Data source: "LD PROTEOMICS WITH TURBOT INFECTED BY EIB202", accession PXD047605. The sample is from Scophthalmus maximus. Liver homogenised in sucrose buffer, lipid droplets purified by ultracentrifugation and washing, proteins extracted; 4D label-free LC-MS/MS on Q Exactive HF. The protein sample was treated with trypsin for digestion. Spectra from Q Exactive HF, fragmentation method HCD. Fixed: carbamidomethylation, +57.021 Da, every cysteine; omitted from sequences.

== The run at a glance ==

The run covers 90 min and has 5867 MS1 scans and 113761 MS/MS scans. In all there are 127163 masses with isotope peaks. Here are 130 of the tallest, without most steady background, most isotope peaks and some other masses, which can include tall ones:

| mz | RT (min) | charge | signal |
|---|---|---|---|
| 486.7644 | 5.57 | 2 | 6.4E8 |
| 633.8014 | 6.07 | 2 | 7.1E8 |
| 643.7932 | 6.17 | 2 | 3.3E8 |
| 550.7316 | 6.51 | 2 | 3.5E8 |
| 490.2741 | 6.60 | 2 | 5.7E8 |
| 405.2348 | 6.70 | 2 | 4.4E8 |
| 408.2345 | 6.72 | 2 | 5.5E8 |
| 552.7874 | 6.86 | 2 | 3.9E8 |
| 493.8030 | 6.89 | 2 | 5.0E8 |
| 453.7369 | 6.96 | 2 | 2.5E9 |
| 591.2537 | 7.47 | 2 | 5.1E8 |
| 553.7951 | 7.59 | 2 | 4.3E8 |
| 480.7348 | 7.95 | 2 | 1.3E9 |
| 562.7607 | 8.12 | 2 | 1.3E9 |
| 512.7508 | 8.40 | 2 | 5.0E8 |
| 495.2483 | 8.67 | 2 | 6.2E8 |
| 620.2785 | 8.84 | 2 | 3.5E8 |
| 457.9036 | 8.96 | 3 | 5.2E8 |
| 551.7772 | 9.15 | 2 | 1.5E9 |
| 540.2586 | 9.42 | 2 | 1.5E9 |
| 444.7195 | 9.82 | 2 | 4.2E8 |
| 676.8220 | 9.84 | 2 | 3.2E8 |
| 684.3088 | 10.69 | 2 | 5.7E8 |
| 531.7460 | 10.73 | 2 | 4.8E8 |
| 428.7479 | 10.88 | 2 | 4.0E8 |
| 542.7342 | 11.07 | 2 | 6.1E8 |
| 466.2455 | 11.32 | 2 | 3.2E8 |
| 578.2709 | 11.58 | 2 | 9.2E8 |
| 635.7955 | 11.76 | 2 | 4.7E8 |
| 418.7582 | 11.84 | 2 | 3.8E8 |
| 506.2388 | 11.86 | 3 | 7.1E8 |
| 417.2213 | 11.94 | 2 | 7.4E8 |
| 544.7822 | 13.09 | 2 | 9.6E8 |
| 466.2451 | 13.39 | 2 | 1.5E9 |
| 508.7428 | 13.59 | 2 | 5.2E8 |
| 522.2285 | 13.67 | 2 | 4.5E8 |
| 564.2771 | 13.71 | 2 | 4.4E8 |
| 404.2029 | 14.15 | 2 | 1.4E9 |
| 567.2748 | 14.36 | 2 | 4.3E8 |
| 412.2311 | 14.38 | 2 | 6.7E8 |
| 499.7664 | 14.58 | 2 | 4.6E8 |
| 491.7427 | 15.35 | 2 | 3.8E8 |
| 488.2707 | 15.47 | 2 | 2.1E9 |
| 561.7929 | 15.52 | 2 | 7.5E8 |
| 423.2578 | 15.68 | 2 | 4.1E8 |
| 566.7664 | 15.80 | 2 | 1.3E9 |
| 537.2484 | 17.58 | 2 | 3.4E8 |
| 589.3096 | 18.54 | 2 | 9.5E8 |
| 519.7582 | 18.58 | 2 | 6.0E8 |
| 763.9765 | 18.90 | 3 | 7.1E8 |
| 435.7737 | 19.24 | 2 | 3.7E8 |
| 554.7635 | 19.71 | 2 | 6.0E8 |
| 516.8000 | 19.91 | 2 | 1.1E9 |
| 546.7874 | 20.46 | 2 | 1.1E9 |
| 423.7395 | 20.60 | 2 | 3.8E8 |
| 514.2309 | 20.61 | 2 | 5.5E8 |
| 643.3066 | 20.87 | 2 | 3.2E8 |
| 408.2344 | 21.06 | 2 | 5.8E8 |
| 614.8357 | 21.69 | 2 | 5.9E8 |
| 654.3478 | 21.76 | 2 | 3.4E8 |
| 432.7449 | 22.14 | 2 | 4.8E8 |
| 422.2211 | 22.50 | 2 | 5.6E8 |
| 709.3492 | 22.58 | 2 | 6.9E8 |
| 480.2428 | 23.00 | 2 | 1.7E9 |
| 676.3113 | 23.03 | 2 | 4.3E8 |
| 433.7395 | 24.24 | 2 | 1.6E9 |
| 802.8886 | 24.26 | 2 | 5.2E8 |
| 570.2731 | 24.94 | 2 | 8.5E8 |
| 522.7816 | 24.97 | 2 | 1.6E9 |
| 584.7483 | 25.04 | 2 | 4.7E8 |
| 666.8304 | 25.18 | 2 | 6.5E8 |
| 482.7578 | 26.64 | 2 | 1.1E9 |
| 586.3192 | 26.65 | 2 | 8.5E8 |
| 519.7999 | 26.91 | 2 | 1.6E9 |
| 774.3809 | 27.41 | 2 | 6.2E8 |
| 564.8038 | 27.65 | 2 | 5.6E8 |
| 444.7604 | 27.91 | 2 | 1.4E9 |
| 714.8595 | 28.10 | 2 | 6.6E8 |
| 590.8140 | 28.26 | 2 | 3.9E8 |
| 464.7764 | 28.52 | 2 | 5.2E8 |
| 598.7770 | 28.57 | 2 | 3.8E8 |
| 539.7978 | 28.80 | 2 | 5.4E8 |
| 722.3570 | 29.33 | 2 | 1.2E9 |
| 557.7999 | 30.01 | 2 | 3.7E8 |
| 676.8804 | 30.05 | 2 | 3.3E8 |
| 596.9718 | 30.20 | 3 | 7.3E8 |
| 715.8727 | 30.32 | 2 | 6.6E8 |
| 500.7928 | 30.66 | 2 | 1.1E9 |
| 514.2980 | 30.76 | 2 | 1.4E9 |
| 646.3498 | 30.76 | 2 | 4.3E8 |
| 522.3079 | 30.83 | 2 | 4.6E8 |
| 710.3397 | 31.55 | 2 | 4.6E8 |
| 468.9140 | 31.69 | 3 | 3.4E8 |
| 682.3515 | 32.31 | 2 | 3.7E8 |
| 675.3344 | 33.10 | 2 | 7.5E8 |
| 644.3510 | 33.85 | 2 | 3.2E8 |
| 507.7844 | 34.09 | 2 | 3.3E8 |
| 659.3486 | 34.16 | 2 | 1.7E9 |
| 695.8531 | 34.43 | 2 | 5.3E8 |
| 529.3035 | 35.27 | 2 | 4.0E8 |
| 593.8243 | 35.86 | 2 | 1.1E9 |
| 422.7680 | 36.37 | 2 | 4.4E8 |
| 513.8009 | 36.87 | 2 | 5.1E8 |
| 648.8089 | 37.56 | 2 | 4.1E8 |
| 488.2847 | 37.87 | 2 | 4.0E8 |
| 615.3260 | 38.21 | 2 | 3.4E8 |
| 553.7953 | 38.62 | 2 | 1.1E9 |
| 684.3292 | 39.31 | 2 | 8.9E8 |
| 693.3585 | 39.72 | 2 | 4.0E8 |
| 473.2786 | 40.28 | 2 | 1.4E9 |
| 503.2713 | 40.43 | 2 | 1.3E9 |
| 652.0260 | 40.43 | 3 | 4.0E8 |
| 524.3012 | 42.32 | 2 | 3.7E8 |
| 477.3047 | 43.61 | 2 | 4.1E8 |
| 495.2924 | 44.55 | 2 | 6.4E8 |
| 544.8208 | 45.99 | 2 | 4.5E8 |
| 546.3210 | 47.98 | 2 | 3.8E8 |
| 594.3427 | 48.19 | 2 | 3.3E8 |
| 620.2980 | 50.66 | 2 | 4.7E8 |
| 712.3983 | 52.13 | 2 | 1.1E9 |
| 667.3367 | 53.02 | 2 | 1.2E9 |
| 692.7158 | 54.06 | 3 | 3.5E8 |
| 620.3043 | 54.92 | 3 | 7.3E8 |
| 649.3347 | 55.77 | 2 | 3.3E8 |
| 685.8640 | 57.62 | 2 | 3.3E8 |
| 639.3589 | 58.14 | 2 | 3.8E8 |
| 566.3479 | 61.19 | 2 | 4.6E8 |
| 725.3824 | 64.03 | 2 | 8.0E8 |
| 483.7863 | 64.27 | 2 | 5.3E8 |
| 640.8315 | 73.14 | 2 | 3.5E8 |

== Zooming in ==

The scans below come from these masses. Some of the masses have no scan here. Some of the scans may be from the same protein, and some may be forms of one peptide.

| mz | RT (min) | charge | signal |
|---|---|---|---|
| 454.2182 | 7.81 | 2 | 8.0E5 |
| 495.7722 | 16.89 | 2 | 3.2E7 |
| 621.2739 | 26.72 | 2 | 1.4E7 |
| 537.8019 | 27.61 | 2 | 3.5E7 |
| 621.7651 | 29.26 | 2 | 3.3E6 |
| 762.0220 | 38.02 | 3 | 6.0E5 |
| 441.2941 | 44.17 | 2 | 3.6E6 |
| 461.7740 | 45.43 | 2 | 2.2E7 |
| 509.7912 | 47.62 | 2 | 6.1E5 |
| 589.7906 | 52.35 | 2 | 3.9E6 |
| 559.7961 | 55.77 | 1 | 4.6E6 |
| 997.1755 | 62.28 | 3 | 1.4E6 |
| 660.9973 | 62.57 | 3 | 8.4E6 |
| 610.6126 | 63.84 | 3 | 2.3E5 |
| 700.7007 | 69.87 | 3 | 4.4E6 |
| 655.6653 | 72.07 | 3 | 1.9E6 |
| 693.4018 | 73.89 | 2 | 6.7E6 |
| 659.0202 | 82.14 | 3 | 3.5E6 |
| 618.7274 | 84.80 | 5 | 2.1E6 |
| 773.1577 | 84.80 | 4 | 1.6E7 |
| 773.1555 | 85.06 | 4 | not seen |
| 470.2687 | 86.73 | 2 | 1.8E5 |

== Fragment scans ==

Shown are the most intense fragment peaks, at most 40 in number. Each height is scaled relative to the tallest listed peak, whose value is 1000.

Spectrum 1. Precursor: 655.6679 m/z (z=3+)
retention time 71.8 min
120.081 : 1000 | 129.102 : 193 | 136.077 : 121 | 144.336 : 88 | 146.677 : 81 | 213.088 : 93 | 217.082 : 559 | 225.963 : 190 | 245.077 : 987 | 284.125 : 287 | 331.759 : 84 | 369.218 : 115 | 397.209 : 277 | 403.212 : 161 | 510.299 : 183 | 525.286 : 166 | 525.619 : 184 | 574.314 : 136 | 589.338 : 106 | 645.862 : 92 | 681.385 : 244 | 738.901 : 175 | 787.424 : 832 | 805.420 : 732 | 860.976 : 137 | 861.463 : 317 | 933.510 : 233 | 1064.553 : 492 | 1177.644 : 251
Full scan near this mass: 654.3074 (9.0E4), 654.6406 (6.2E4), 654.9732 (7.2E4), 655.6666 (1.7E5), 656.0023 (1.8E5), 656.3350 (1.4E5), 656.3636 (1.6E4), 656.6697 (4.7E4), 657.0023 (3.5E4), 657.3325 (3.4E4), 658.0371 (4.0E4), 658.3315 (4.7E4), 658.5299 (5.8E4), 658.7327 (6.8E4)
Ion assignments: imm(F) (120.081) | internal-PD (213.088) | a2 (217.082) | b2 (245.077) | internal-PDA (284.125) | internal-PDAI (397.209) | y7^2+ (403.212) | y14^3+ (525.286) | y14^3+ isotope (525.619) | y11^2+ (645.862) | y12^2+ (681.385) | y13^2+ (738.901) | y14^2+ (787.424) | y7 (805.420) | y8 (933.510) | y9 (1064.553) | y10 (1177.644)
Sequence: DEFPDAIIMKPSEIFGR (almost certain)

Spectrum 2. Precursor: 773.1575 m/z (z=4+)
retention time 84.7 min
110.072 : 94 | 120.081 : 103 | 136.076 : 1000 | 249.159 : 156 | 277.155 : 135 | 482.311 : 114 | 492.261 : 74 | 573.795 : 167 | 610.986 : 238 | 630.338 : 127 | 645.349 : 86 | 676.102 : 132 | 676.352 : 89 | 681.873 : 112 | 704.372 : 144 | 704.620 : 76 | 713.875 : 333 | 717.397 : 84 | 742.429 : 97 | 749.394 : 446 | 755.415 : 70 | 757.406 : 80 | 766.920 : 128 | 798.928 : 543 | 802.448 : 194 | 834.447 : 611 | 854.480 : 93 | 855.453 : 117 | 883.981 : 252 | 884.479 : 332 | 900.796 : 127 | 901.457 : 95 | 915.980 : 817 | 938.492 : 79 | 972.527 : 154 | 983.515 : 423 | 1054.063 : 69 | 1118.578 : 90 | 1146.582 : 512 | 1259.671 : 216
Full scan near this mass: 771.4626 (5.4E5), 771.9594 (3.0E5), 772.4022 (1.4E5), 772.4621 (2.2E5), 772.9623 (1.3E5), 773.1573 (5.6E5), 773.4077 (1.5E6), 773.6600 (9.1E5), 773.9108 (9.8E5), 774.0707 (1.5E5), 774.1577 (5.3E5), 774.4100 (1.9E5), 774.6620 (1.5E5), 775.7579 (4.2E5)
Ion assignments: imm(H) (110.072) | imm(F) (120.081) | imm(Y) (136.076) | a2 (249.159) | b2 (277.155) | y4 (482.311) | b8^2+ (492.261) | b9^2+ (573.795) | y15^3+ (610.986) | b10^2+ (630.338) | y10^2+ (645.349) | y11-64^2+ (681.873) | y11^2+ (713.875) | y12-64^2+ (717.397) | y6 (742.429) | y12^2+ (749.394) | b6 (755.415) | y13^2+ (798.928) | y14-64^2+ (802.448) | y14^2+ (834.447) | b7 (854.480) | y15-64^2+ (883.981) | y15-64^2+ isotope (884.479) | y22^3+ (900.796) | y15^2+ (915.980) | y23^3+ (938.492) | y16^2+ (972.527) | b8 (983.515) | y17^2+ (1054.063) | y18^2+ (1118.578) | b9 (1146.582) | b10 (1259.671)
Sequence: YLLHDLVEYIYAVAHRPFM[Oxidation]PYPLPR (highly likely)

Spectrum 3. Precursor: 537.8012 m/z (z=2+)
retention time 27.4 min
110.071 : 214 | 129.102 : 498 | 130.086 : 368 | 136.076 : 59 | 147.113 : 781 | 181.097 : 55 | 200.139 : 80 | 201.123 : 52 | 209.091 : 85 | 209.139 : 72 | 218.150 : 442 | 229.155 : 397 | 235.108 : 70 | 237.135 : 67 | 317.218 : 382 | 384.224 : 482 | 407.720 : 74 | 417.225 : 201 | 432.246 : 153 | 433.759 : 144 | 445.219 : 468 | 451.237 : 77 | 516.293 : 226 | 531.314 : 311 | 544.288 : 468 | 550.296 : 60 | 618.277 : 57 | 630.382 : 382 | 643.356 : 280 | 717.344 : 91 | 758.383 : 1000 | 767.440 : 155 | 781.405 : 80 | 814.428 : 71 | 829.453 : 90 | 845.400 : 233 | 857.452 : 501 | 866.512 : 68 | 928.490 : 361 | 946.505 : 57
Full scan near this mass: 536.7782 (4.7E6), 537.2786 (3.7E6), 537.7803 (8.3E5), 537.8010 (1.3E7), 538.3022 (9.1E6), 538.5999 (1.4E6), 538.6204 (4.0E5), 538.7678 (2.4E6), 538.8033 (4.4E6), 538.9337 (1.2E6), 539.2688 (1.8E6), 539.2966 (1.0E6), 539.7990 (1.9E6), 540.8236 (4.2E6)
Ion assignments: imm(H) (110.071) | y1-18 (129.102) | y1-17 (130.086) | y1 (147.113) | a2 (181.097) | y2-18 (200.139) | y2-17 (201.123) | b2 (209.091) | internal-VH-28 (209.139) | y2 (218.150) | internal-VH (237.135) | y3 (317.218) | y7^2+ (384.224) | a4 (417.225) | y4 (432.246) | y8^2+ (433.759) | b4 (445.219) | a5 (516.293) | y5 (531.314) | b5 (544.288) | y6 (630.382) | b6 (643.356) | b7 (758.383) | y7 (767.440) | a8 (829.453) | b8 (857.452) | y8 (866.512) | b9 (928.490)
Sequence: [Gln->pyro-Glu]-QPVHVVDVAK (almost certain)

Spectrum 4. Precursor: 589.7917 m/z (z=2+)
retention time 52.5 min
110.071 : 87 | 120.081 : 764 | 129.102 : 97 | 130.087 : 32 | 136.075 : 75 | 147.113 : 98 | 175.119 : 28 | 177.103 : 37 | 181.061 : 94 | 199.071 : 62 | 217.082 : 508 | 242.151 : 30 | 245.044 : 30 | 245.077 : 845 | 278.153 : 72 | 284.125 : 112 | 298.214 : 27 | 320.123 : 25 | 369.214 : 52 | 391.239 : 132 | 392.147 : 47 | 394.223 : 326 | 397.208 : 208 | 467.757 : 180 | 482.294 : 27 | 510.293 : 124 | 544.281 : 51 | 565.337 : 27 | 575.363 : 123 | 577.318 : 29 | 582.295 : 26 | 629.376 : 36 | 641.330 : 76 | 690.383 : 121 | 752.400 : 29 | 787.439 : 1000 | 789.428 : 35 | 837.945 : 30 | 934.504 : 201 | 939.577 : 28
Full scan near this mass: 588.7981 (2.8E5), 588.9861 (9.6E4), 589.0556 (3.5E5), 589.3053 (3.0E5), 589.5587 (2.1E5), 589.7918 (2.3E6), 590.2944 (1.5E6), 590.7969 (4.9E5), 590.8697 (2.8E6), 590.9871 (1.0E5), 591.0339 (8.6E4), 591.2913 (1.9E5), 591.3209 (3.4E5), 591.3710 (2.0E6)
Against scan 1, the neutral mass is about 786.41 Da lighter. Shared peaks include scan 1's b2. Moved by the same mass, divided by the ion's charge: scan 1's y10 to 391.239 (y3 here), y14^2+ to 394.223 (y7^2+ here).
Ion assignments: imm(F) (120.081) | y1-18 (129.102) | y1-17 (130.087) | y1 (147.113) | a2 (217.082) | b2 (245.077) | y2 (278.153) | internal-PDA (284.125) | internal-AII (298.214) | y3 (391.239) | b3 (392.147) | y7^2+ (394.223) | internal-PDAI (397.208) | y8^2+ (467.757) | internal-PDAII (510.293) | y5 (575.363) | internal-PDAIIM (641.330) | y6 (690.383) | y7 (787.439) | y8 (934.504)
Sequence: DEFPDAIIMK (almost certain)

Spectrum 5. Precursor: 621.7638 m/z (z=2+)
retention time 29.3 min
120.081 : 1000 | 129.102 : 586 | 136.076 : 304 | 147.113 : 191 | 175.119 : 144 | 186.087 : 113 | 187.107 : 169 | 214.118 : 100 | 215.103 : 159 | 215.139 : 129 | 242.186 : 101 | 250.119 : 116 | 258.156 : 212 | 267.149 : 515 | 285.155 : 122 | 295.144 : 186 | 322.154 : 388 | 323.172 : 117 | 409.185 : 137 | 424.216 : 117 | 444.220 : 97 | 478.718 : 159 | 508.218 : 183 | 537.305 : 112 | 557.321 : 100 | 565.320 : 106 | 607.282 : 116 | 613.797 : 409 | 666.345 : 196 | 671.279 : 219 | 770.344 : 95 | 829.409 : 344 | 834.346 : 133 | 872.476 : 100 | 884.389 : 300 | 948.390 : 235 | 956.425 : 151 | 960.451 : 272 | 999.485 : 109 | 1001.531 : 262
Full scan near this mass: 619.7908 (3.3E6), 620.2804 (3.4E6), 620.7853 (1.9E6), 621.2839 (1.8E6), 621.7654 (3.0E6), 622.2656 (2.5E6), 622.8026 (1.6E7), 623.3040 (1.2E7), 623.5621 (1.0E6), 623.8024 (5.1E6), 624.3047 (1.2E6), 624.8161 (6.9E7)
Ion assignments: imm(F) (120.081) | imm(Y) (136.076) | y1 (175.119) | y2-64 (258.156) | a2 (267.149) | b2 (295.144) | y2 (322.154) | b3 (409.185) | y4-64 (444.220) | y4 (508.218) | y5-64 (607.282) | y5 (671.279) | y6-64 (770.344) | y6 (834.346) | y7-64 (884.389) | y7 (948.390)
Sequence: FFNYYAN[Deamidated]M[Oxidation]R (almost certain)

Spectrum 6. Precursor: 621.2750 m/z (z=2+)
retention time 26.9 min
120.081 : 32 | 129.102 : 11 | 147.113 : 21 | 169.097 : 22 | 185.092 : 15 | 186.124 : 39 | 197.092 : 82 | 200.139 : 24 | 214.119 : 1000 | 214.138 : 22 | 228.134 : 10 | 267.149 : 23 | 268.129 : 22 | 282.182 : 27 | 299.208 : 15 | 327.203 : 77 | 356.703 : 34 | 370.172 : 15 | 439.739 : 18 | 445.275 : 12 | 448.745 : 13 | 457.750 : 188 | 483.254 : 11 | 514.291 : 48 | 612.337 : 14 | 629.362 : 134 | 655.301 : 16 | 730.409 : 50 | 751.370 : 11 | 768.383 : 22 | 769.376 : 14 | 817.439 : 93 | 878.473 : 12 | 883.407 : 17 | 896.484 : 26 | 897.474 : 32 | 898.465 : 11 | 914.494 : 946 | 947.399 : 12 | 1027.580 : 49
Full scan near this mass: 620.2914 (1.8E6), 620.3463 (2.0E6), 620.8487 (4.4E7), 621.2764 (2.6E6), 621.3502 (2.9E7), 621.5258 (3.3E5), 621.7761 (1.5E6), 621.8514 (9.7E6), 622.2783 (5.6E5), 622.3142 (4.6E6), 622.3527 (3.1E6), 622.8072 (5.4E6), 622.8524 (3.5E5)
Ion assignments: imm(F) (120.081) | a2 (267.149) | y7-64 (883.407) | y7 (947.399)
Sequence: FFNYYANM[Oxidation]R (about even)
Likely also present: VNIPSTPSNALK, charge 2, m/z 620.85; its peaks: y1 (147.113) | b2 (214.119) | b3 (327.203) | y4 (445.275) | b6 (612.337) | y6 (629.362) | y7 (730.409) | y8 (817.439) | y9 (914.494) | y10 (1027.580)

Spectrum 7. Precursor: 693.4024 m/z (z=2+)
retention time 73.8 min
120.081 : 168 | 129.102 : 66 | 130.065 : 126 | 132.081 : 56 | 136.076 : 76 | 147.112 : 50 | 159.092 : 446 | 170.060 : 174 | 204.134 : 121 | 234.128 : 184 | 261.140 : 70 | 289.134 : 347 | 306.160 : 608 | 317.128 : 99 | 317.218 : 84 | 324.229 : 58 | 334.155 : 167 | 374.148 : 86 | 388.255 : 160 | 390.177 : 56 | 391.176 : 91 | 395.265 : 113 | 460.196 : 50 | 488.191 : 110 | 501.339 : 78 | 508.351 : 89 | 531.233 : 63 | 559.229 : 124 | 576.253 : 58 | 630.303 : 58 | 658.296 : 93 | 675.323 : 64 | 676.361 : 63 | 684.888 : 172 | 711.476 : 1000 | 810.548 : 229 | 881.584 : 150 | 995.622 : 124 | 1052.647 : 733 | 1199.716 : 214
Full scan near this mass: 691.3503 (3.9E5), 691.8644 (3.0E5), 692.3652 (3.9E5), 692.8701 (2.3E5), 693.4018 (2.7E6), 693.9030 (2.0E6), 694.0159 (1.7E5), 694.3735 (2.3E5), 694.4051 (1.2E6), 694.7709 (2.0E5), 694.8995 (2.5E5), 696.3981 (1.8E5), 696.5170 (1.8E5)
Ion assignments: imm(F) (120.081) | y1-18 (129.102) | y1 (147.112) | imm(W) (159.092) | y2 (204.134) | a2 (306.160) | y3 (317.218) | internal-PLI (324.229) | b2 (334.155) | y4 (388.255) | internal-FGNA (390.177) | b3 (391.176) | internal-PLIA (395.265) | b4-17 (488.191) | y5 (501.339) | internal-PLIAL (508.351) | b5-17 (559.229) | b5 (576.253) | b6-17 (658.296) | b6 (675.323) | precursor-17^2+ (684.888) | y7 (711.476) | y8 (810.548) | y9 (881.584) | y10 (995.622) | y11 (1052.647) | y12 (1199.716)
Sequence: WFGNAVPLIALGK (almost certain)

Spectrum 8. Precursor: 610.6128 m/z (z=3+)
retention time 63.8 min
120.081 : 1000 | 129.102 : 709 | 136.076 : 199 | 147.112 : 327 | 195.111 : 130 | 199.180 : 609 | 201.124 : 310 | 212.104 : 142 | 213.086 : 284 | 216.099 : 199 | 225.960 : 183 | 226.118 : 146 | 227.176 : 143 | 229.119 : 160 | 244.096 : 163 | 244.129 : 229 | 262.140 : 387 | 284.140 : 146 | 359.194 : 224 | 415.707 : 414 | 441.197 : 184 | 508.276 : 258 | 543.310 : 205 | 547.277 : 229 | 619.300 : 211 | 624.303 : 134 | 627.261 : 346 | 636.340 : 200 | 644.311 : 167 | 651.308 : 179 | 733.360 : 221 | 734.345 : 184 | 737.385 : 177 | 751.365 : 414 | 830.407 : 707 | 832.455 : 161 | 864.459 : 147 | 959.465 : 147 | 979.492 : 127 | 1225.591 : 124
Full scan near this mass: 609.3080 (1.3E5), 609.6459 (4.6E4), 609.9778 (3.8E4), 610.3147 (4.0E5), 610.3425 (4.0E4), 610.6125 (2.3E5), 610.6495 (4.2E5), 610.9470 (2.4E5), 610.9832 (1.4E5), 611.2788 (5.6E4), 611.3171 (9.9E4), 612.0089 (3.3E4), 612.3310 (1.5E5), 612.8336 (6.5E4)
Ion assignments: imm(F) (120.081) | y1-18 (129.102) | y1 (147.112) | y2-18 (244.129) | y2 (262.140) | y3 (359.194) | y7^2+ (415.707) | y5 (547.277) | b5 (627.261) | y6 (733.360) | y7 (830.407)
Sequence: FFAM[Oxidation]NPFEPWTSPDK (almost certain)

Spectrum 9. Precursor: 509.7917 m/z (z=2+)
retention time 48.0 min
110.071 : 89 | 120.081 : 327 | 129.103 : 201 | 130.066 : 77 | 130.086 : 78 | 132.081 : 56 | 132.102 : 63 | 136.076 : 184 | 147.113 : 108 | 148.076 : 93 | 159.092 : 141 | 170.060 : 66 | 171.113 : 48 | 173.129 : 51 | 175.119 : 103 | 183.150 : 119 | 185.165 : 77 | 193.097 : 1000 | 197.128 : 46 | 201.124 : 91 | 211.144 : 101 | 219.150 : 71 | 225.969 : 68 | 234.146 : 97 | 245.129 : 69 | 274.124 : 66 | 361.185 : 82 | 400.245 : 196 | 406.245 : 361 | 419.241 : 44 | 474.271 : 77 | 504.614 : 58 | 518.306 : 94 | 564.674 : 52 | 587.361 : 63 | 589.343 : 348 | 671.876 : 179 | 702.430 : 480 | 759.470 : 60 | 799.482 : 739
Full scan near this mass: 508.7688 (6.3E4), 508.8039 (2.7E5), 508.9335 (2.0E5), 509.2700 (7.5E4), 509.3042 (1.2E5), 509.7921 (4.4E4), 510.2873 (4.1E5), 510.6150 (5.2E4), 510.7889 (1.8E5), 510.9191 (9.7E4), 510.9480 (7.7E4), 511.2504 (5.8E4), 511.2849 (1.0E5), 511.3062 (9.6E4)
Ion assignments: none
Sequence: unidentified

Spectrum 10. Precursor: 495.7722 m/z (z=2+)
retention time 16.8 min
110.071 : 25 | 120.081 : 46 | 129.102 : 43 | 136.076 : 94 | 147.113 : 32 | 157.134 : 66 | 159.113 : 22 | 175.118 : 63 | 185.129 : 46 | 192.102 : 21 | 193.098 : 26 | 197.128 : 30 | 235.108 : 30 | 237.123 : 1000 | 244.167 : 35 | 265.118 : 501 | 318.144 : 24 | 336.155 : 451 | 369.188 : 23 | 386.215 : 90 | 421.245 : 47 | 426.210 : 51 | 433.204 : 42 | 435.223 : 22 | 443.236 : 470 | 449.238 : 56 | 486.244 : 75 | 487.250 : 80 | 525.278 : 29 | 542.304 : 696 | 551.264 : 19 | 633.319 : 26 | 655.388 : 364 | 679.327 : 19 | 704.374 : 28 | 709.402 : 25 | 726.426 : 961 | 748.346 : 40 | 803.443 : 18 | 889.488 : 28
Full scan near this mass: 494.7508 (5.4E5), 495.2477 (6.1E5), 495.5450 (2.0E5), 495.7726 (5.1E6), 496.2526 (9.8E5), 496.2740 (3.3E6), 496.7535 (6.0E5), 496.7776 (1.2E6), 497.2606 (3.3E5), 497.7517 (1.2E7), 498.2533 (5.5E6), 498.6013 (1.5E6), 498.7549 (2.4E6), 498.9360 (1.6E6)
Ion assignments: imm(Y) (136.076) | internal-AI-28 (157.134) | y1 (175.118) | internal-AI (185.129) | internal-YA (235.108) | a2 (237.123) | b2 (265.118) | b3-18 (318.144) | b3 (336.155) | y3-17 (369.188) | y3 (386.215) | a4 (421.245) | y4-17 (426.210) | y4 (443.236) | b4 (449.238) | y5-17 (525.278) | y5 (542.304) | y6 (655.388) | y7-17 (709.402) | y7 (726.426) | y8 (889.488)
Sequence: TYAIVGPNR (almost certain)

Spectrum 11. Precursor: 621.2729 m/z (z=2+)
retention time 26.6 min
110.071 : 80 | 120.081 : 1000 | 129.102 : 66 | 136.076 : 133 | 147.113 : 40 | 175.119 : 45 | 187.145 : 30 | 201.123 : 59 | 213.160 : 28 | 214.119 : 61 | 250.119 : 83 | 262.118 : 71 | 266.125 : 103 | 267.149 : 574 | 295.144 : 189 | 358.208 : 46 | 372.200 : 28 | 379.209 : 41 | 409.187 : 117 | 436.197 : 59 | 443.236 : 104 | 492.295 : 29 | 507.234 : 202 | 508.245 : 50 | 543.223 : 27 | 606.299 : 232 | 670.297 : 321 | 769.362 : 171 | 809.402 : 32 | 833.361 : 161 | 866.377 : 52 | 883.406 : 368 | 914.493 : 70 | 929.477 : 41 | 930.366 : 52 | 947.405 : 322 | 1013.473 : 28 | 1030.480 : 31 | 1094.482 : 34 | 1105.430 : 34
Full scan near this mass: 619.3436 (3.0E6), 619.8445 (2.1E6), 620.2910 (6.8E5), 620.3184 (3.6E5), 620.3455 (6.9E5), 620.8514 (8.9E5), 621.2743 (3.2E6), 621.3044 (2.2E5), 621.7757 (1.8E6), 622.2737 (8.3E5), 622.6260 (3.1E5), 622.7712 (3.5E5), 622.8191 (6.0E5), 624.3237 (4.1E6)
Compared with scan 5, this peptide measures about 0.98 Da lighter. The peaks in common include that scan's b2, b3 and y1. Shifted by that mass: that scan's y4 to 507.234, y5 to 670.297, y6 to 833.361, y7 to 947.405.
Ion assignments: imm(F) (120.081) | imm(Y) (136.076) | y1 (175.119) | internal-FN (262.118) | a2 (267.149) | b2 (295.144) | y3-64 (372.200) | b3 (409.187) | y3 (436.197) | y4-64 (443.236) | y4 (507.234) | y5-64 (606.299) | y5 (670.297) | y6-64 (769.362) | y6 (833.361) | y7-64 (883.406) | y7 (947.405) | y8-64 (1030.480) | y8 (1094.482)
Sequence: FFNYYANM[Oxidation]R (almost certain)

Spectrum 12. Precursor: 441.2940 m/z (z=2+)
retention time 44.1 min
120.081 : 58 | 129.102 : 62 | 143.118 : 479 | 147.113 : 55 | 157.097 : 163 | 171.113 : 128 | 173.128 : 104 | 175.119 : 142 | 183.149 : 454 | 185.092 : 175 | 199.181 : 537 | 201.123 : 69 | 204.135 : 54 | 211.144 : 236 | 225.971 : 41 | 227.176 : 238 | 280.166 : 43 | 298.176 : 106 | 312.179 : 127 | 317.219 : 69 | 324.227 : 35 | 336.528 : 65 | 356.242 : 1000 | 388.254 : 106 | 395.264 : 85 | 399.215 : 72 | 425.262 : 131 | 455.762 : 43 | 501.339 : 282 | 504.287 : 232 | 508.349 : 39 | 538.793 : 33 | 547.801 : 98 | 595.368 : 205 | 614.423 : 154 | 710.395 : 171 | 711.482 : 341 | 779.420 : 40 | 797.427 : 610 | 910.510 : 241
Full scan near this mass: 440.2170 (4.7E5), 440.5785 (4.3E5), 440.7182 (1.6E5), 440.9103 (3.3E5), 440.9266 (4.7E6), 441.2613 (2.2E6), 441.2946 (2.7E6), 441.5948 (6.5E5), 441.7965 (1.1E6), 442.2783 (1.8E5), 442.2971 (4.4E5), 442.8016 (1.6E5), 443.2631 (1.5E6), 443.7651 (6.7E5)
Compared with scan 7, this peptide measures about 504.22 Da lighter. Recurring here: scan 7's y1, y2, y3, y4, y5 and y7. Shifted by that mass: that scan's b6 to 171.113 (b2 here).
Ion assignments: y1-18 (129.102) | a2 (143.118) | y1 (147.113) | b2 (171.113) | y2 (204.135) | y3 (317.219) | internal-PLI (324.227) | y7^2+ (356.242) | y4 (388.254) | internal-PLIA (395.264) | y5 (501.339) | internal-PLIAL (508.349) | y6 (614.423) | y7 (711.482)
Sequence: AVPLIALGK (almost certain)

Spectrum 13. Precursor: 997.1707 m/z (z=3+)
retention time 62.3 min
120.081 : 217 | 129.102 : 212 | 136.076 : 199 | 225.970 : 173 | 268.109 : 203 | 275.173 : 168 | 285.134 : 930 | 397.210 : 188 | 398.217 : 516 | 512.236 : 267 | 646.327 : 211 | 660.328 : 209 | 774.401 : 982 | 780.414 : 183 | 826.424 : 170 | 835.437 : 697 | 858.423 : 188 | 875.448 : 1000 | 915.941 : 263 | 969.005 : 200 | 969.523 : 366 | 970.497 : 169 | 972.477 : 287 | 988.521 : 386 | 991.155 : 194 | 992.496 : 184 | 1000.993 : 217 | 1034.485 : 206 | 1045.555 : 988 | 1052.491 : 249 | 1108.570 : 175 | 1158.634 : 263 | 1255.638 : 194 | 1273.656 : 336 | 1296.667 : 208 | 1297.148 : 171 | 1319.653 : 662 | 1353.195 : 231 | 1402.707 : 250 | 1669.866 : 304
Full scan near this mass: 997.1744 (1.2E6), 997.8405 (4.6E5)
Ion assignments: imm(F) (120.081) | y1-18 (129.102) | imm(Y) (136.076) | y2 (275.173) | b2 (285.134) | internal-PGLE (397.210) | b3 (398.217) | internal-PGLED (512.236) | b11^2+ (660.328) | y7 (774.401) | y16-18^2+ (826.424) | y16^2+ (835.437) | b15^2+ (858.423) | y8 (875.448) | b16^2+ (915.941) | y19^2+ (969.005) | b17^2+ (972.477) | y9 (988.521) | precursor-17^3+ (991.155) | b18^2+ (1000.993) | b8-18 (1034.485) | y10 (1045.555) | b8 (1052.491) | y11 (1158.634) | y12-18 (1255.638) | y12 (1273.656) | b11 (1319.653) | y13 (1402.707) | y16 (1669.866)
Sequence: FHITDM[Oxidation]KYPGLPGLEDLGITPSSVEQK selected as M+1 (highly likely)

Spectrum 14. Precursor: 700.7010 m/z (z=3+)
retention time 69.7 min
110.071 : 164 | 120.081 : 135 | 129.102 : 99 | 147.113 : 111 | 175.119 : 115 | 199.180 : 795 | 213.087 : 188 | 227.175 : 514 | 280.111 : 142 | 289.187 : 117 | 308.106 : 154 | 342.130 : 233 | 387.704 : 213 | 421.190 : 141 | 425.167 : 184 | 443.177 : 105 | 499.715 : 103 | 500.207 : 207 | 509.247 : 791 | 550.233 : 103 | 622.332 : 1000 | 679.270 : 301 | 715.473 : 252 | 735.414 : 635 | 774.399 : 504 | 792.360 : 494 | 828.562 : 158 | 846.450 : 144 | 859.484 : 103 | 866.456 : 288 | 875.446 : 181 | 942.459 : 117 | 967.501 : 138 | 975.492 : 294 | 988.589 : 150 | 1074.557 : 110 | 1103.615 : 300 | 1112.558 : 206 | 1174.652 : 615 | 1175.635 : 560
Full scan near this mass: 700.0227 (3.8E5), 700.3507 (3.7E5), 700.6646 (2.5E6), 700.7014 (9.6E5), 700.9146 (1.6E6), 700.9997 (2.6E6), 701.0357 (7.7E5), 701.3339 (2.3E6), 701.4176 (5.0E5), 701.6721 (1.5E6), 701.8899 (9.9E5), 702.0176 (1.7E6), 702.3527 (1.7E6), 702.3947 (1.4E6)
Ion assignments: y1-18 (129.102) | y1 (147.113) | y7^2+ (387.704) | y7 (774.399) | y8 (875.446) | b9 (942.459) | b11 (1112.558)
Sequence: YPGLPGLEDLGITPSSVEQK (highly likely)
Likely also present: CFIEEIPDETMIIGNYR, charge 3, m/z 700.66; its peaks: y1 (175.119) | b2 (308.106) | b3 (421.190) | y4 (509.247) | b4 (550.233) | y5 (622.332) | y6 (735.414) | b6 (792.360) | y7 (866.456) | y8 (967.501)

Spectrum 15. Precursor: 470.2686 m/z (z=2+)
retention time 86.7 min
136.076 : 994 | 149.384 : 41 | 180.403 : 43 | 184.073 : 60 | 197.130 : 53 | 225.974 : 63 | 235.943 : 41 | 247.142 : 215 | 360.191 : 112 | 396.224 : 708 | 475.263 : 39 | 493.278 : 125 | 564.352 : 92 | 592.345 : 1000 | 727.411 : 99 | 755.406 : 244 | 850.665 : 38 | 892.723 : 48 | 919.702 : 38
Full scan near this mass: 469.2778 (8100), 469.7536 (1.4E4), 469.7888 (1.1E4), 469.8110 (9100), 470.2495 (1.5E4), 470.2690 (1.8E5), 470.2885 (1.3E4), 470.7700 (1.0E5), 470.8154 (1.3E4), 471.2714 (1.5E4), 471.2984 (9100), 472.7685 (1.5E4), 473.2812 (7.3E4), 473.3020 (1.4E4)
Ion assignments: none
Sequence: no peptide assigned

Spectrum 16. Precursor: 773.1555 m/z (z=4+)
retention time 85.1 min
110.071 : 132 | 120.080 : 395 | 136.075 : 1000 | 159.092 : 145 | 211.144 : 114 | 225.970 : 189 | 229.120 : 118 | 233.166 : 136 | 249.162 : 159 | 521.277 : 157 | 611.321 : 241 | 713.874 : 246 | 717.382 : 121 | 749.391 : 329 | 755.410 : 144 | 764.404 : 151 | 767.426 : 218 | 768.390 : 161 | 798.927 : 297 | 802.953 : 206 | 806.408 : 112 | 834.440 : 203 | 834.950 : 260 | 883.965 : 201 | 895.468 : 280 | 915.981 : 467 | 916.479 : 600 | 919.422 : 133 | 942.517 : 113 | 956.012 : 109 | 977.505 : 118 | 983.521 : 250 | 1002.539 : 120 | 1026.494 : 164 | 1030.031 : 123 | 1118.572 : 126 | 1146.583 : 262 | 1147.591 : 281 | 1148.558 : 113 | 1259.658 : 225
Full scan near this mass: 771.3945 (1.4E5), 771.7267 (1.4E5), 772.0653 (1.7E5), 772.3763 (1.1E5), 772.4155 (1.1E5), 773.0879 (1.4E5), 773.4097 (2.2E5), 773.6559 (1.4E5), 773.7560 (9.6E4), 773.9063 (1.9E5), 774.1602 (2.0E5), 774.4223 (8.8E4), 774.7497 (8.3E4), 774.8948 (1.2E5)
Same precursor as scan 2 and at about the same time. The peaks in common include scan 2's b9, b10, y11^2+, y12^2+, y13^2+, y14^2+, y15^2+ and y18^2+.
Ion assignments: imm(H) (110.071) | imm(F) (120.080) | imm(Y) (136.075) | internal-PL (211.144) | internal-DL (229.120) | a2 (249.162) | y11^2+ (713.874) | y12^2+ (749.391) | b6 (755.410) | y13^2+ (798.927) | y14^2+ (834.440) | y14^2+ isotope (834.950) | y15^2+ (915.981) | y15^2+ isotope (916.479) | b8 (983.521) | y18^2+ (1118.572) | b9 (1146.583) | b9 isotope (1147.591) | b10 (1259.658)
Sequence: YLLHDLVEYIYAVAHRPFM[Oxidation]PYPLPR (more likely than not)

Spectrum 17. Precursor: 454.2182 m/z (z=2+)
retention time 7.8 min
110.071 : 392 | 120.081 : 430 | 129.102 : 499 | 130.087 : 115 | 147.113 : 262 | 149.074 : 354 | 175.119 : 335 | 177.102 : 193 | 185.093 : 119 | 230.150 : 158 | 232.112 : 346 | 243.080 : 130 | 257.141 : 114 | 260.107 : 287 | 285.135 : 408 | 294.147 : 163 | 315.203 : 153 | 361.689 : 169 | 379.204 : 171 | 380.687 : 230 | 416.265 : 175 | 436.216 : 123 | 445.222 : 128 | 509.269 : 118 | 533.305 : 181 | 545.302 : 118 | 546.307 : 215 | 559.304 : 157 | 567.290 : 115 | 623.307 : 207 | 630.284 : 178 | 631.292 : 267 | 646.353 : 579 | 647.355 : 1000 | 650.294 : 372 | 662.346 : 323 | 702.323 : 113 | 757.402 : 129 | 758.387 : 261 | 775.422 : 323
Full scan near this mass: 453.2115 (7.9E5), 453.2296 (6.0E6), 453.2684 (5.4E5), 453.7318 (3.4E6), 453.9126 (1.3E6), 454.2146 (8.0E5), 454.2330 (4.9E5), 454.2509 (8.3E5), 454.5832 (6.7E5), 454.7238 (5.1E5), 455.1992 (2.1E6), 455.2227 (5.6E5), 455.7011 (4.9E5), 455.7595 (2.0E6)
Ion assignments: imm(H) (110.071) | imm(F) (120.081) | y1-18 (129.102) | y1-17 (130.087) | y1 (147.113) | y2-64 (230.150) | a2 (257.141) | b2 (285.135) | y2 (294.147) | y6^2+ (380.687) | y5 (623.307)
Sequence: FHITDM[Oxidation]K (about even)

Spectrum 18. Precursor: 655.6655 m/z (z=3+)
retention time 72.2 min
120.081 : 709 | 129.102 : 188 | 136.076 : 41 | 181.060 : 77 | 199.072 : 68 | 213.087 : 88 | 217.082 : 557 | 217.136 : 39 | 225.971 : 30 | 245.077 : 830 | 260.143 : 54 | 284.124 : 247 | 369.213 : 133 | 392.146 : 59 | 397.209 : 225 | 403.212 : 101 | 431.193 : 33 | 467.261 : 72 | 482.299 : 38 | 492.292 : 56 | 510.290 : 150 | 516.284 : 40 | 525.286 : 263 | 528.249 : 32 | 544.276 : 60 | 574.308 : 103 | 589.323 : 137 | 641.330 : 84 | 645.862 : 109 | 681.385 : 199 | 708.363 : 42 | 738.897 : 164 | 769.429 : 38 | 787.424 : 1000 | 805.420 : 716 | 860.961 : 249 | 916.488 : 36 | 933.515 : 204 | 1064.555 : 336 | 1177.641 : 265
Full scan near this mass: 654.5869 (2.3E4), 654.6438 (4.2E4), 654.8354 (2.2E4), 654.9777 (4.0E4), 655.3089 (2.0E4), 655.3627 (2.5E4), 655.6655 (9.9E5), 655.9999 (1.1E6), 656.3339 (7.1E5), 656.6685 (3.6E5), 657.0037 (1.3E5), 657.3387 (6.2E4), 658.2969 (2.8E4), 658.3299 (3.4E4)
The same precursor as scan 1 and at about the same time. The peaks in common include that scan's y8, y9, y10, y11^2+, y12^2+, y13^2+, y14^2+ and y14^3+.
Ion assignments: imm(F) (120.081) | internal-PD (213.087) | a2 (217.082) | b2 (245.077) | internal-MK (260.143) | internal-PDA (284.124) | b3 (392.146) | internal-PDAI (397.209) | y7^2+ (403.212) | internal-FPDA (431.193) | y8^2+ (467.261) | y4 (492.292) | internal-PDAII (510.290) | y14^3+ (525.286) | y15^3+ (574.308) | y10^2+ (589.323) | internal-PDAIIM (641.330) | y11^2+ (645.862) | y12^2+ (681.385) | y6 (708.363) | y13^2+ (738.897) | y14^2+ (787.424) | y7 (805.420) | y15^2+ (860.961) | y8-17 (916.488) | y8 (933.515) | y9 (1064.555) | y10 (1177.641)
Sequence: DEFPDAIIMKPSEIFGR (almost certain)

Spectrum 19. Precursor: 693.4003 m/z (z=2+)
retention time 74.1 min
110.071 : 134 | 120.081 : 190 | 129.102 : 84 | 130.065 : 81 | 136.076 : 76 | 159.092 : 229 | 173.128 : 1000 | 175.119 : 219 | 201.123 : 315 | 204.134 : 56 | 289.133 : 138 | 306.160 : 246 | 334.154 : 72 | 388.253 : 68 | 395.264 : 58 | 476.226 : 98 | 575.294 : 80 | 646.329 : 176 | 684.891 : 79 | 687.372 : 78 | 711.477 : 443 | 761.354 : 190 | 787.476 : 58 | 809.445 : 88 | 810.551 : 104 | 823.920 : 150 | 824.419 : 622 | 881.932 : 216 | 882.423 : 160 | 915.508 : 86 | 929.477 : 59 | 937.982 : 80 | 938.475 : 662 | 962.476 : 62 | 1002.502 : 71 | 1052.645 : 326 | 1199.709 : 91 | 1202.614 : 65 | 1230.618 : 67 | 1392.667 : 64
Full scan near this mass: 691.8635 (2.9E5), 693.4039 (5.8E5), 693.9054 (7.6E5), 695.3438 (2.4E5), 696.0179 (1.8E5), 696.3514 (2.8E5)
The same precursor as scan 7 and at about the same time. Shared peaks include scan 7's b2, y2, y4, y7, y8, y11 and y12.
Ion assignments: imm(F) (120.081) | y1-18 (129.102) | imm(W) (159.092) | y2 (204.134) | a2 (306.160) | b2 (334.154) | y4 (388.253) | internal-PLIA (395.264) | precursor-17^2+ (684.891) | y7 (711.477) | y8 (810.551) | y11 (1052.645) | y12 (1199.709)
Sequence: WFGNAVPLIALGK (almost certain)

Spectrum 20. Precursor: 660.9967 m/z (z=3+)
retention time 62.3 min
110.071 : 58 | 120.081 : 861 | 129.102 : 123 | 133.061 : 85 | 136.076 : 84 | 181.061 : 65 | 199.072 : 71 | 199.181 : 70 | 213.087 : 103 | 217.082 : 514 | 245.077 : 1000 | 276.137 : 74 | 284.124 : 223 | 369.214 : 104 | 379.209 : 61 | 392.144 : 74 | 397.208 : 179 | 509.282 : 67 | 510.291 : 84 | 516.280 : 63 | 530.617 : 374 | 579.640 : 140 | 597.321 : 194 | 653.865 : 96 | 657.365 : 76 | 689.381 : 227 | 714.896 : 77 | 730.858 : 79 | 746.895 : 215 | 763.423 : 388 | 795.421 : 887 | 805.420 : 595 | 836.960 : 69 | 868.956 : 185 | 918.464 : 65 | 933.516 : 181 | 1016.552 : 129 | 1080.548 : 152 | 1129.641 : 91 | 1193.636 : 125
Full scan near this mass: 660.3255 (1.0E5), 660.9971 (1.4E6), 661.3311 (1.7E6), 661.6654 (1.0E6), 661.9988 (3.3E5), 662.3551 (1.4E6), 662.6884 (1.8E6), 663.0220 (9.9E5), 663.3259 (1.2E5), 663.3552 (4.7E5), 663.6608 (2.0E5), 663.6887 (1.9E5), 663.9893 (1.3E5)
Relative to scan 1, the neutral mass is about 15.99 Da heavier. The peaks in common include scan 1's b2, y7 and y8. Shifted by that mass, divided by the ion's charge: that scan's y9 to 1080.548, y10 to 1193.636, y11^2+ to 653.865, y12^2+ to 689.381, y13^2+ to 746.895.
Ion assignments: imm(F) (120.081) | internal-PD (213.087) | a2 (217.082) | b2 (245.077) | internal-M[Oxidation]K (276.137) | internal-PDA (284.124) | y3 (379.209) | b3 (392.144) | internal-PDAI (397.208) | internal-PDAII (510.291) | y14^3+ (530.617) | y15^3+ (579.640) | y10^2+ (597.321) | y11^2+ (653.865) | y12^2+ (689.381) | y13-64^2+ (714.896) | y13^2+ (746.895) | y14-64^2+ (763.423) | y14^2+ (795.421) | y7 (805.420) | y15-64^2+ (836.960) | y15^2+ (868.956) | y8 (933.516) | y9-64 (1016.552) | y9 (1080.548) | y10-64 (1129.641) | y10 (1193.636)
Sequence: DEFPDAIIM[Oxidation]KPSEIFGR (almost certain)

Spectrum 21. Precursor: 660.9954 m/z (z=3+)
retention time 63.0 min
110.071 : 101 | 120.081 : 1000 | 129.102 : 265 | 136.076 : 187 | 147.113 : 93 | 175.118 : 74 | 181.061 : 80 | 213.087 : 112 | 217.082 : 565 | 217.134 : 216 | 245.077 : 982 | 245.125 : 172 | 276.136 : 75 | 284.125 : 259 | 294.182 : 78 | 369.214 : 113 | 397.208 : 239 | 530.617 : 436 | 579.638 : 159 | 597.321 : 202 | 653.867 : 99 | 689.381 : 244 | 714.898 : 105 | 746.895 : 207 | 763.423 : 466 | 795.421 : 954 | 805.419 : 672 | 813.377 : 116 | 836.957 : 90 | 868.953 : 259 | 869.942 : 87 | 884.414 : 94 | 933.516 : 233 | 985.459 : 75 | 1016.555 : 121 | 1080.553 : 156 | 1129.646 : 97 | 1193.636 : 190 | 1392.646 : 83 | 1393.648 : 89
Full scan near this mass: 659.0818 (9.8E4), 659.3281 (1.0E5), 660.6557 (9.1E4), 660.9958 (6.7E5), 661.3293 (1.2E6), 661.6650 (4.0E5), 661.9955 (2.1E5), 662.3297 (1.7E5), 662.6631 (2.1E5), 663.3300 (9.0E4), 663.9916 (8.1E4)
Same precursor as scan 20. Recurring here: scan 20's y10^2+, y11^2+, y12^2+, y13^2+, y14^2+, y14^3+, y15^2+ and y15^3+.
Ion assignments: imm(F) (120.081) | y1 (175.118) | internal-PD (213.087) | a2 (217.082) | b2 (245.077) | internal-M[Oxidation]K (276.136) | internal-PDA (284.125) | internal-PDAI (397.208) | y14^3+ (530.617) | y15^3+ (579.638) | y10^2+ (597.321) | y11^2+ (653.867) | y12^2+ (689.381) | y13-64^2+ (714.898) | y13^2+ (746.895) | y14-64^2+ (763.423) | y14^2+ (795.421) | y7 (805.419) | y15-64^2+ (836.957) | y15^2+ (868.953) | y8 (933.516) | y9-64 (1016.555) | y9 (1080.553) | y10 (1193.636)
Sequence: DEFPDAIIM[Oxidation]KPSEIFGR (almost certain)

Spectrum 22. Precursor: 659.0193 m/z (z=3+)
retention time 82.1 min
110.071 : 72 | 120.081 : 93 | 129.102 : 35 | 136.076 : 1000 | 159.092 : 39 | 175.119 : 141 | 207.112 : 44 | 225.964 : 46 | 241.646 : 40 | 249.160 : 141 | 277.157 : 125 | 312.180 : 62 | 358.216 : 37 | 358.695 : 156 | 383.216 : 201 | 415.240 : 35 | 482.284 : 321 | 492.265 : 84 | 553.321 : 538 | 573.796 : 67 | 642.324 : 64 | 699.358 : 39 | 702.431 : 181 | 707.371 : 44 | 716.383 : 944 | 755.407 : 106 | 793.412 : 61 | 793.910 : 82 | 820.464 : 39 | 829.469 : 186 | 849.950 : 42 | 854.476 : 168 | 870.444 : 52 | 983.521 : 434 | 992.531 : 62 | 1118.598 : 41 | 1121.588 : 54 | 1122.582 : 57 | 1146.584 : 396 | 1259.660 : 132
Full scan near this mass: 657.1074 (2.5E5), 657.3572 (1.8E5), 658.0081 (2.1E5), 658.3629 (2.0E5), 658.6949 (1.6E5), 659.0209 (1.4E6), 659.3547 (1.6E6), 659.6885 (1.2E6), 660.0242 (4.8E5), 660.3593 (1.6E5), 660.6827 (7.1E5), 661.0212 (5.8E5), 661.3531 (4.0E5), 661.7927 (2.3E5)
Against scan 2, this peptide measures about 1114.56 Da lighter. Recurring here: scan 2's b2, b6, b7, b8, b8^2+, b9, b9^2+ and b10. Shifted by that mass, divided by the ion's charge: scan 2's y13^2+ to 241.646 (y4^2+ here), y15^2+ to 358.695 (y6^2+ here), y16^2+ to 415.240 (y7^2+ here).
Ion assignments: imm(H) (110.071) | imm(Y) (136.076) | y1 (175.119) | y4^2+ (241.646) | a2 (249.160) | b2 (277.157) | y2 (312.180) | y6^2+ (358.695) | y3 (383.216) | y7^2+ (415.240) | y4 (482.284) | b8^2+ (492.265) | y5 (553.321) | b9^2+ (573.796) | b5 (642.324) | y6-17 (699.358) | y6 (716.383) | b6 (755.407) | y13^2+ (793.412) | y13^2+ isotope (793.910) | y7 (829.469) | y14^2+ (849.950) | b7 (854.476) | b8 (983.521) | y8 (992.531) | b9 (1146.584) | b10 (1259.660)
Sequence: YLLHDLVEYIYAVAHR (almost certain)

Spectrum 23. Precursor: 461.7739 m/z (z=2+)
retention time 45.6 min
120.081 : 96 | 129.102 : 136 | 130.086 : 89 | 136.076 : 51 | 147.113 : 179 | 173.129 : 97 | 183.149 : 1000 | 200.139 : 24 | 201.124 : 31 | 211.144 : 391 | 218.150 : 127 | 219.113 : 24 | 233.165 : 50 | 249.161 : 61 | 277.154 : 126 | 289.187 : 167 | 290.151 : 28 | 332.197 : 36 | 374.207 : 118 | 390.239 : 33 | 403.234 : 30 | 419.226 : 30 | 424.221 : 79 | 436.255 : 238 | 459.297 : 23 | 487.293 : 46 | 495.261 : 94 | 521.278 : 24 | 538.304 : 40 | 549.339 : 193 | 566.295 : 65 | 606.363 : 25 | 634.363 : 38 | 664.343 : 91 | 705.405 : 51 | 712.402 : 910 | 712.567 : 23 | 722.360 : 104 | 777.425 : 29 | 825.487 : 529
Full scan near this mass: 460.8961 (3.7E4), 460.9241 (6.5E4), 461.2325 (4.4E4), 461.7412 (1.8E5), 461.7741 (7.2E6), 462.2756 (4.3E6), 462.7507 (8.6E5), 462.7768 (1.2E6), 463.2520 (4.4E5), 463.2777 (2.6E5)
Ion assignments: imm(F) (120.081) | y1-18 (129.102) | y1-17 (130.086) | imm(Y) (136.076) | y1 (147.113) | a2 (183.149) | y2-18 (200.139) | y2-17 (201.124) | b2 (211.144) | y2 (218.150) | internal-FA (219.113) | internal-LY-28 (249.161) | internal-LY (277.154) | y3 (289.187) | internal-FAA (290.151) | internal-LFA (332.197) | b3 (374.207) | internal-LYL (390.239) | internal-LFAA (403.234) | y4-17 (419.226) | internal-YLF (424.221) | y4 (436.255) | a4 (459.297) | b4 (487.293) | internal-YLFA (495.261) | y5 (549.339) | a5 (606.363) | b5 (634.363) | y6 (712.402) | y7 (825.487)
Sequence: PLYLFAAK (almost certain)

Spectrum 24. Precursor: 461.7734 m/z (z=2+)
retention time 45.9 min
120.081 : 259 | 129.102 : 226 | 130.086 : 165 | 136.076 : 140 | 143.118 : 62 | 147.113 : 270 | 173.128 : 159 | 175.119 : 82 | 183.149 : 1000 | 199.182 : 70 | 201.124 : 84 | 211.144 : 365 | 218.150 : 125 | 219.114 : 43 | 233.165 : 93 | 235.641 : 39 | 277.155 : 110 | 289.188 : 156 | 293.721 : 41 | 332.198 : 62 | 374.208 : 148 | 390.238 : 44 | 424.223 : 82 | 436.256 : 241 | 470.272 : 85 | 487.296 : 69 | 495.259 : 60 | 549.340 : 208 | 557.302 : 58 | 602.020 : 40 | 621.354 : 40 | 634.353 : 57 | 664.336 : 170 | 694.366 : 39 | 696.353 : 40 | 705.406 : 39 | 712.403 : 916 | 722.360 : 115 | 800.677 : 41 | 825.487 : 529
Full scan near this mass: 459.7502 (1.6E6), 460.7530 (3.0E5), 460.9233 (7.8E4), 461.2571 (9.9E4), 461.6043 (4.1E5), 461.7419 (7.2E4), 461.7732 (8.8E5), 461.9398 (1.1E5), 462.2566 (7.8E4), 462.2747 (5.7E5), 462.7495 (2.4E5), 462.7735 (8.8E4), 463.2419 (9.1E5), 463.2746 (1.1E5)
Same precursor as scan 23 and at about the same time. Recurring here: that scan's b4, y1, y2, y3, y4, y5, y6 and y7.
Ion assignments: imm(F) (120.081) | y1-18 (129.102) | y1-17 (130.086) | imm(Y) (136.076) | y1 (147.113) | a2 (183.149) | y2-17 (201.124) | b2 (211.144) | y2 (218.150) | internal-FA (219.114) | internal-LY (277.155) | y3 (289.188) | internal-LFA (332.198) | b3 (374.208) | internal-LYL (390.238) | internal-YLF (424.223) | y4 (436.256) | b4 (487.296) | internal-YLFA (495.259) | y5 (549.340) | y6 (712.403) | y7 (825.487)
Sequence: PLYLFAAK (almost certain)

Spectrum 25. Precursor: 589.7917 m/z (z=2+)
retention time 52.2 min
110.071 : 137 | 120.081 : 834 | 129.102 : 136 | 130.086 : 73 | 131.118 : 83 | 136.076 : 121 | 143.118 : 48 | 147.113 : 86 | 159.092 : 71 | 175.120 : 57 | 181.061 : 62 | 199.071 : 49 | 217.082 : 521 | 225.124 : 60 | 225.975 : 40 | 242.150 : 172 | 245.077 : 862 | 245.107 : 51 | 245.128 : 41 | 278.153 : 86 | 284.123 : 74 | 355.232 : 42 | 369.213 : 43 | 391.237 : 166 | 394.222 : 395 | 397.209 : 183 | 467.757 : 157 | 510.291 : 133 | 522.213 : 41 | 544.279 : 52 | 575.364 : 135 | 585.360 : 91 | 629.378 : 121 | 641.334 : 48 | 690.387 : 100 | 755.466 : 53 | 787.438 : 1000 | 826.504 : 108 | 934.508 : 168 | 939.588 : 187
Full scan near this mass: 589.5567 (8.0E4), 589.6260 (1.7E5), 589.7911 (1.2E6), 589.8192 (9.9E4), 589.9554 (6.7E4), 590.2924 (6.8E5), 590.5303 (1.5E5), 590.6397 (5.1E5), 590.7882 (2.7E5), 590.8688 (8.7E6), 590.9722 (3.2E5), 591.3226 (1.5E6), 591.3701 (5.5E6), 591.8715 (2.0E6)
Same precursor as scan 4 and at about the same time. The peaks in common include that scan's y2, y3, y5, y6, y7, y7^2+, y8 and y8^2+.
Ion assignments: imm(F) (120.081) | y1-18 (129.102) | y1-17 (130.086) | y1 (147.113) | a2 (217.082) | b2 (245.077) | internal-FP (245.128) | y2 (278.153) | internal-PDA (284.123) | y3 (391.237) | y7^2+ (394.222) | internal-PDAI (397.209) | y8^2+ (467.757) | internal-PDAII (510.291) | y5 (575.364) | internal-PDAIIM (641.334) | y6 (690.387) | y7 (787.438) | y8 (934.508)
Sequence: DEFPDAIIMK (almost certain)

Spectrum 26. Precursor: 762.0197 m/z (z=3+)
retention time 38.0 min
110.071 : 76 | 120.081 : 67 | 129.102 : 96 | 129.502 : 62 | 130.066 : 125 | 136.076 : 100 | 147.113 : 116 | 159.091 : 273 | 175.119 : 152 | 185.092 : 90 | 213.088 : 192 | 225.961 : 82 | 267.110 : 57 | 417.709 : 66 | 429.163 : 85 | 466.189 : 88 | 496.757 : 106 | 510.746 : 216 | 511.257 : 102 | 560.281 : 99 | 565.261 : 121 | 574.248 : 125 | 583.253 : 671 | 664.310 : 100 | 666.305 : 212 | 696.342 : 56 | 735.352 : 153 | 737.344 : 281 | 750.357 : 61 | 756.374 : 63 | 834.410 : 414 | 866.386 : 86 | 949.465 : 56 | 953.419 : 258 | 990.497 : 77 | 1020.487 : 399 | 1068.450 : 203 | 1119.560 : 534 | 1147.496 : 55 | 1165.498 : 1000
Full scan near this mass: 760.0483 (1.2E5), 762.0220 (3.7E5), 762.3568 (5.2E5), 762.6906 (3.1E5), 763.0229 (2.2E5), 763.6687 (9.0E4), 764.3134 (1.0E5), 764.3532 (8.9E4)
Ion assignments: imm(H) (110.071) | imm(W) (159.091) | y1 (175.119) | internal-PD-28 (185.092) | internal-PD (213.088) | internal-EH (267.110) | b9^2+ (417.709) | internal-PDSE (429.163) | y3 (466.189) | b10^2+ (510.746) | b11^2+ (560.281) | y4 (565.261) | y10-18^2+ (574.248) | y10^2+ (583.253) | b7 (664.310) | y5 (666.305) | y6 (737.344) | b9 (834.410) | y7 (866.386) | y8 (953.419) | b10 (1020.487) | y9 (1068.450) | b11 (1119.560) | y10-18 (1147.496) | y10 (1165.498)
Sequence: APTGEHAAVWVPDSEATVCMR (almost certain)

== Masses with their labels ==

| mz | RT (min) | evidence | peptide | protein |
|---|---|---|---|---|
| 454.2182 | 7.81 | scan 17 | FHITDM[Oxidation]K (uncertain) | ndufa9a, if the peptide is right |
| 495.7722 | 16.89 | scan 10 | TYAIVGPNR | ndufa9a |
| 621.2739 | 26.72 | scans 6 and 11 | FFNYYANM[Oxidation]R | ndufa9a |
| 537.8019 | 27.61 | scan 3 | [Gln->pyro-Glu]-QPVHVVDVAK | ndufa9a |
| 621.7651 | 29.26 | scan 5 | FFNYYAN[Deamidated]M[Oxidation]R | ndufa9a |
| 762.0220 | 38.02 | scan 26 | APTGEHAAVWVPDSEATVCMR | plekhf2 |
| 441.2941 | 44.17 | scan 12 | AVPLIALGK | ndufa9a |
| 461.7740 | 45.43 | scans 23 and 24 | PLYLFAAK | ndufa9a |
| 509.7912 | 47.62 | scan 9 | unlabelled | - |
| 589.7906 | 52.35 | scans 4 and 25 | DEFPDAIIMK | ndufa9a |
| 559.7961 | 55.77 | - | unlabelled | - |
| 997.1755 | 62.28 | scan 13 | FHITDM[Oxidation]KYPGLPGLEDLGITPSSVEQK selected as M+1 | ndufa9a |
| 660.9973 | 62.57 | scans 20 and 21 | DEFPDAIIM[Oxidation]KPSEIFGR | ndufa9a |
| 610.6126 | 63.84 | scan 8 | FFAM[Oxidation]NPFEPWTSPDK | ndufa9a |
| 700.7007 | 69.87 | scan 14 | YPGLPGLEDLGITPSSVEQK | ndufa9a |
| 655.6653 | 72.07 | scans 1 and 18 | DEFPDAIIMKPSEIFGR | ndufa9a |
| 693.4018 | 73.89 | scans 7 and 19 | WFGNAVPLIALGK | ndufa9a |
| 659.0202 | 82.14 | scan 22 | YLLHDLVEYIYAVAHR | ndufa9a |
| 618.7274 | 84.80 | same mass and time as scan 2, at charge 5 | YLLHDLVEYIYAVAHRPFM[Oxidation]PYPLPR | ndufa9a |
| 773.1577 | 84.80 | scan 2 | YLLHDLVEYIYAVAHRPFM[Oxidation]PYPLPR | ndufa9a |
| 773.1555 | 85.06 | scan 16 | YLLHDLVEYIYAVAHRPFM[Oxidation]PYPLPR (uncertain) | ndufa9a, if the peptide is right |
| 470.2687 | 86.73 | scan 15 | unlabelled | - |

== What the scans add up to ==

- Scans 1, 2, 3, 4, 5, 7, 8, 10, 11, 12, 13, 14, 18, 19, 20, 21, 22, 23, 24 and 25: 13 peptides of NADH dehydrogenase [ubiquinone] 1 alpha subcomplex subunit 9, mitochondrial (ndufa9a, A0A8D3AJG4). These scans cover residues 206-222, 226-247, 252-261, 276-332 and 336-362 of its 391 residues. Scans 6, 16 and 17 may belong here too.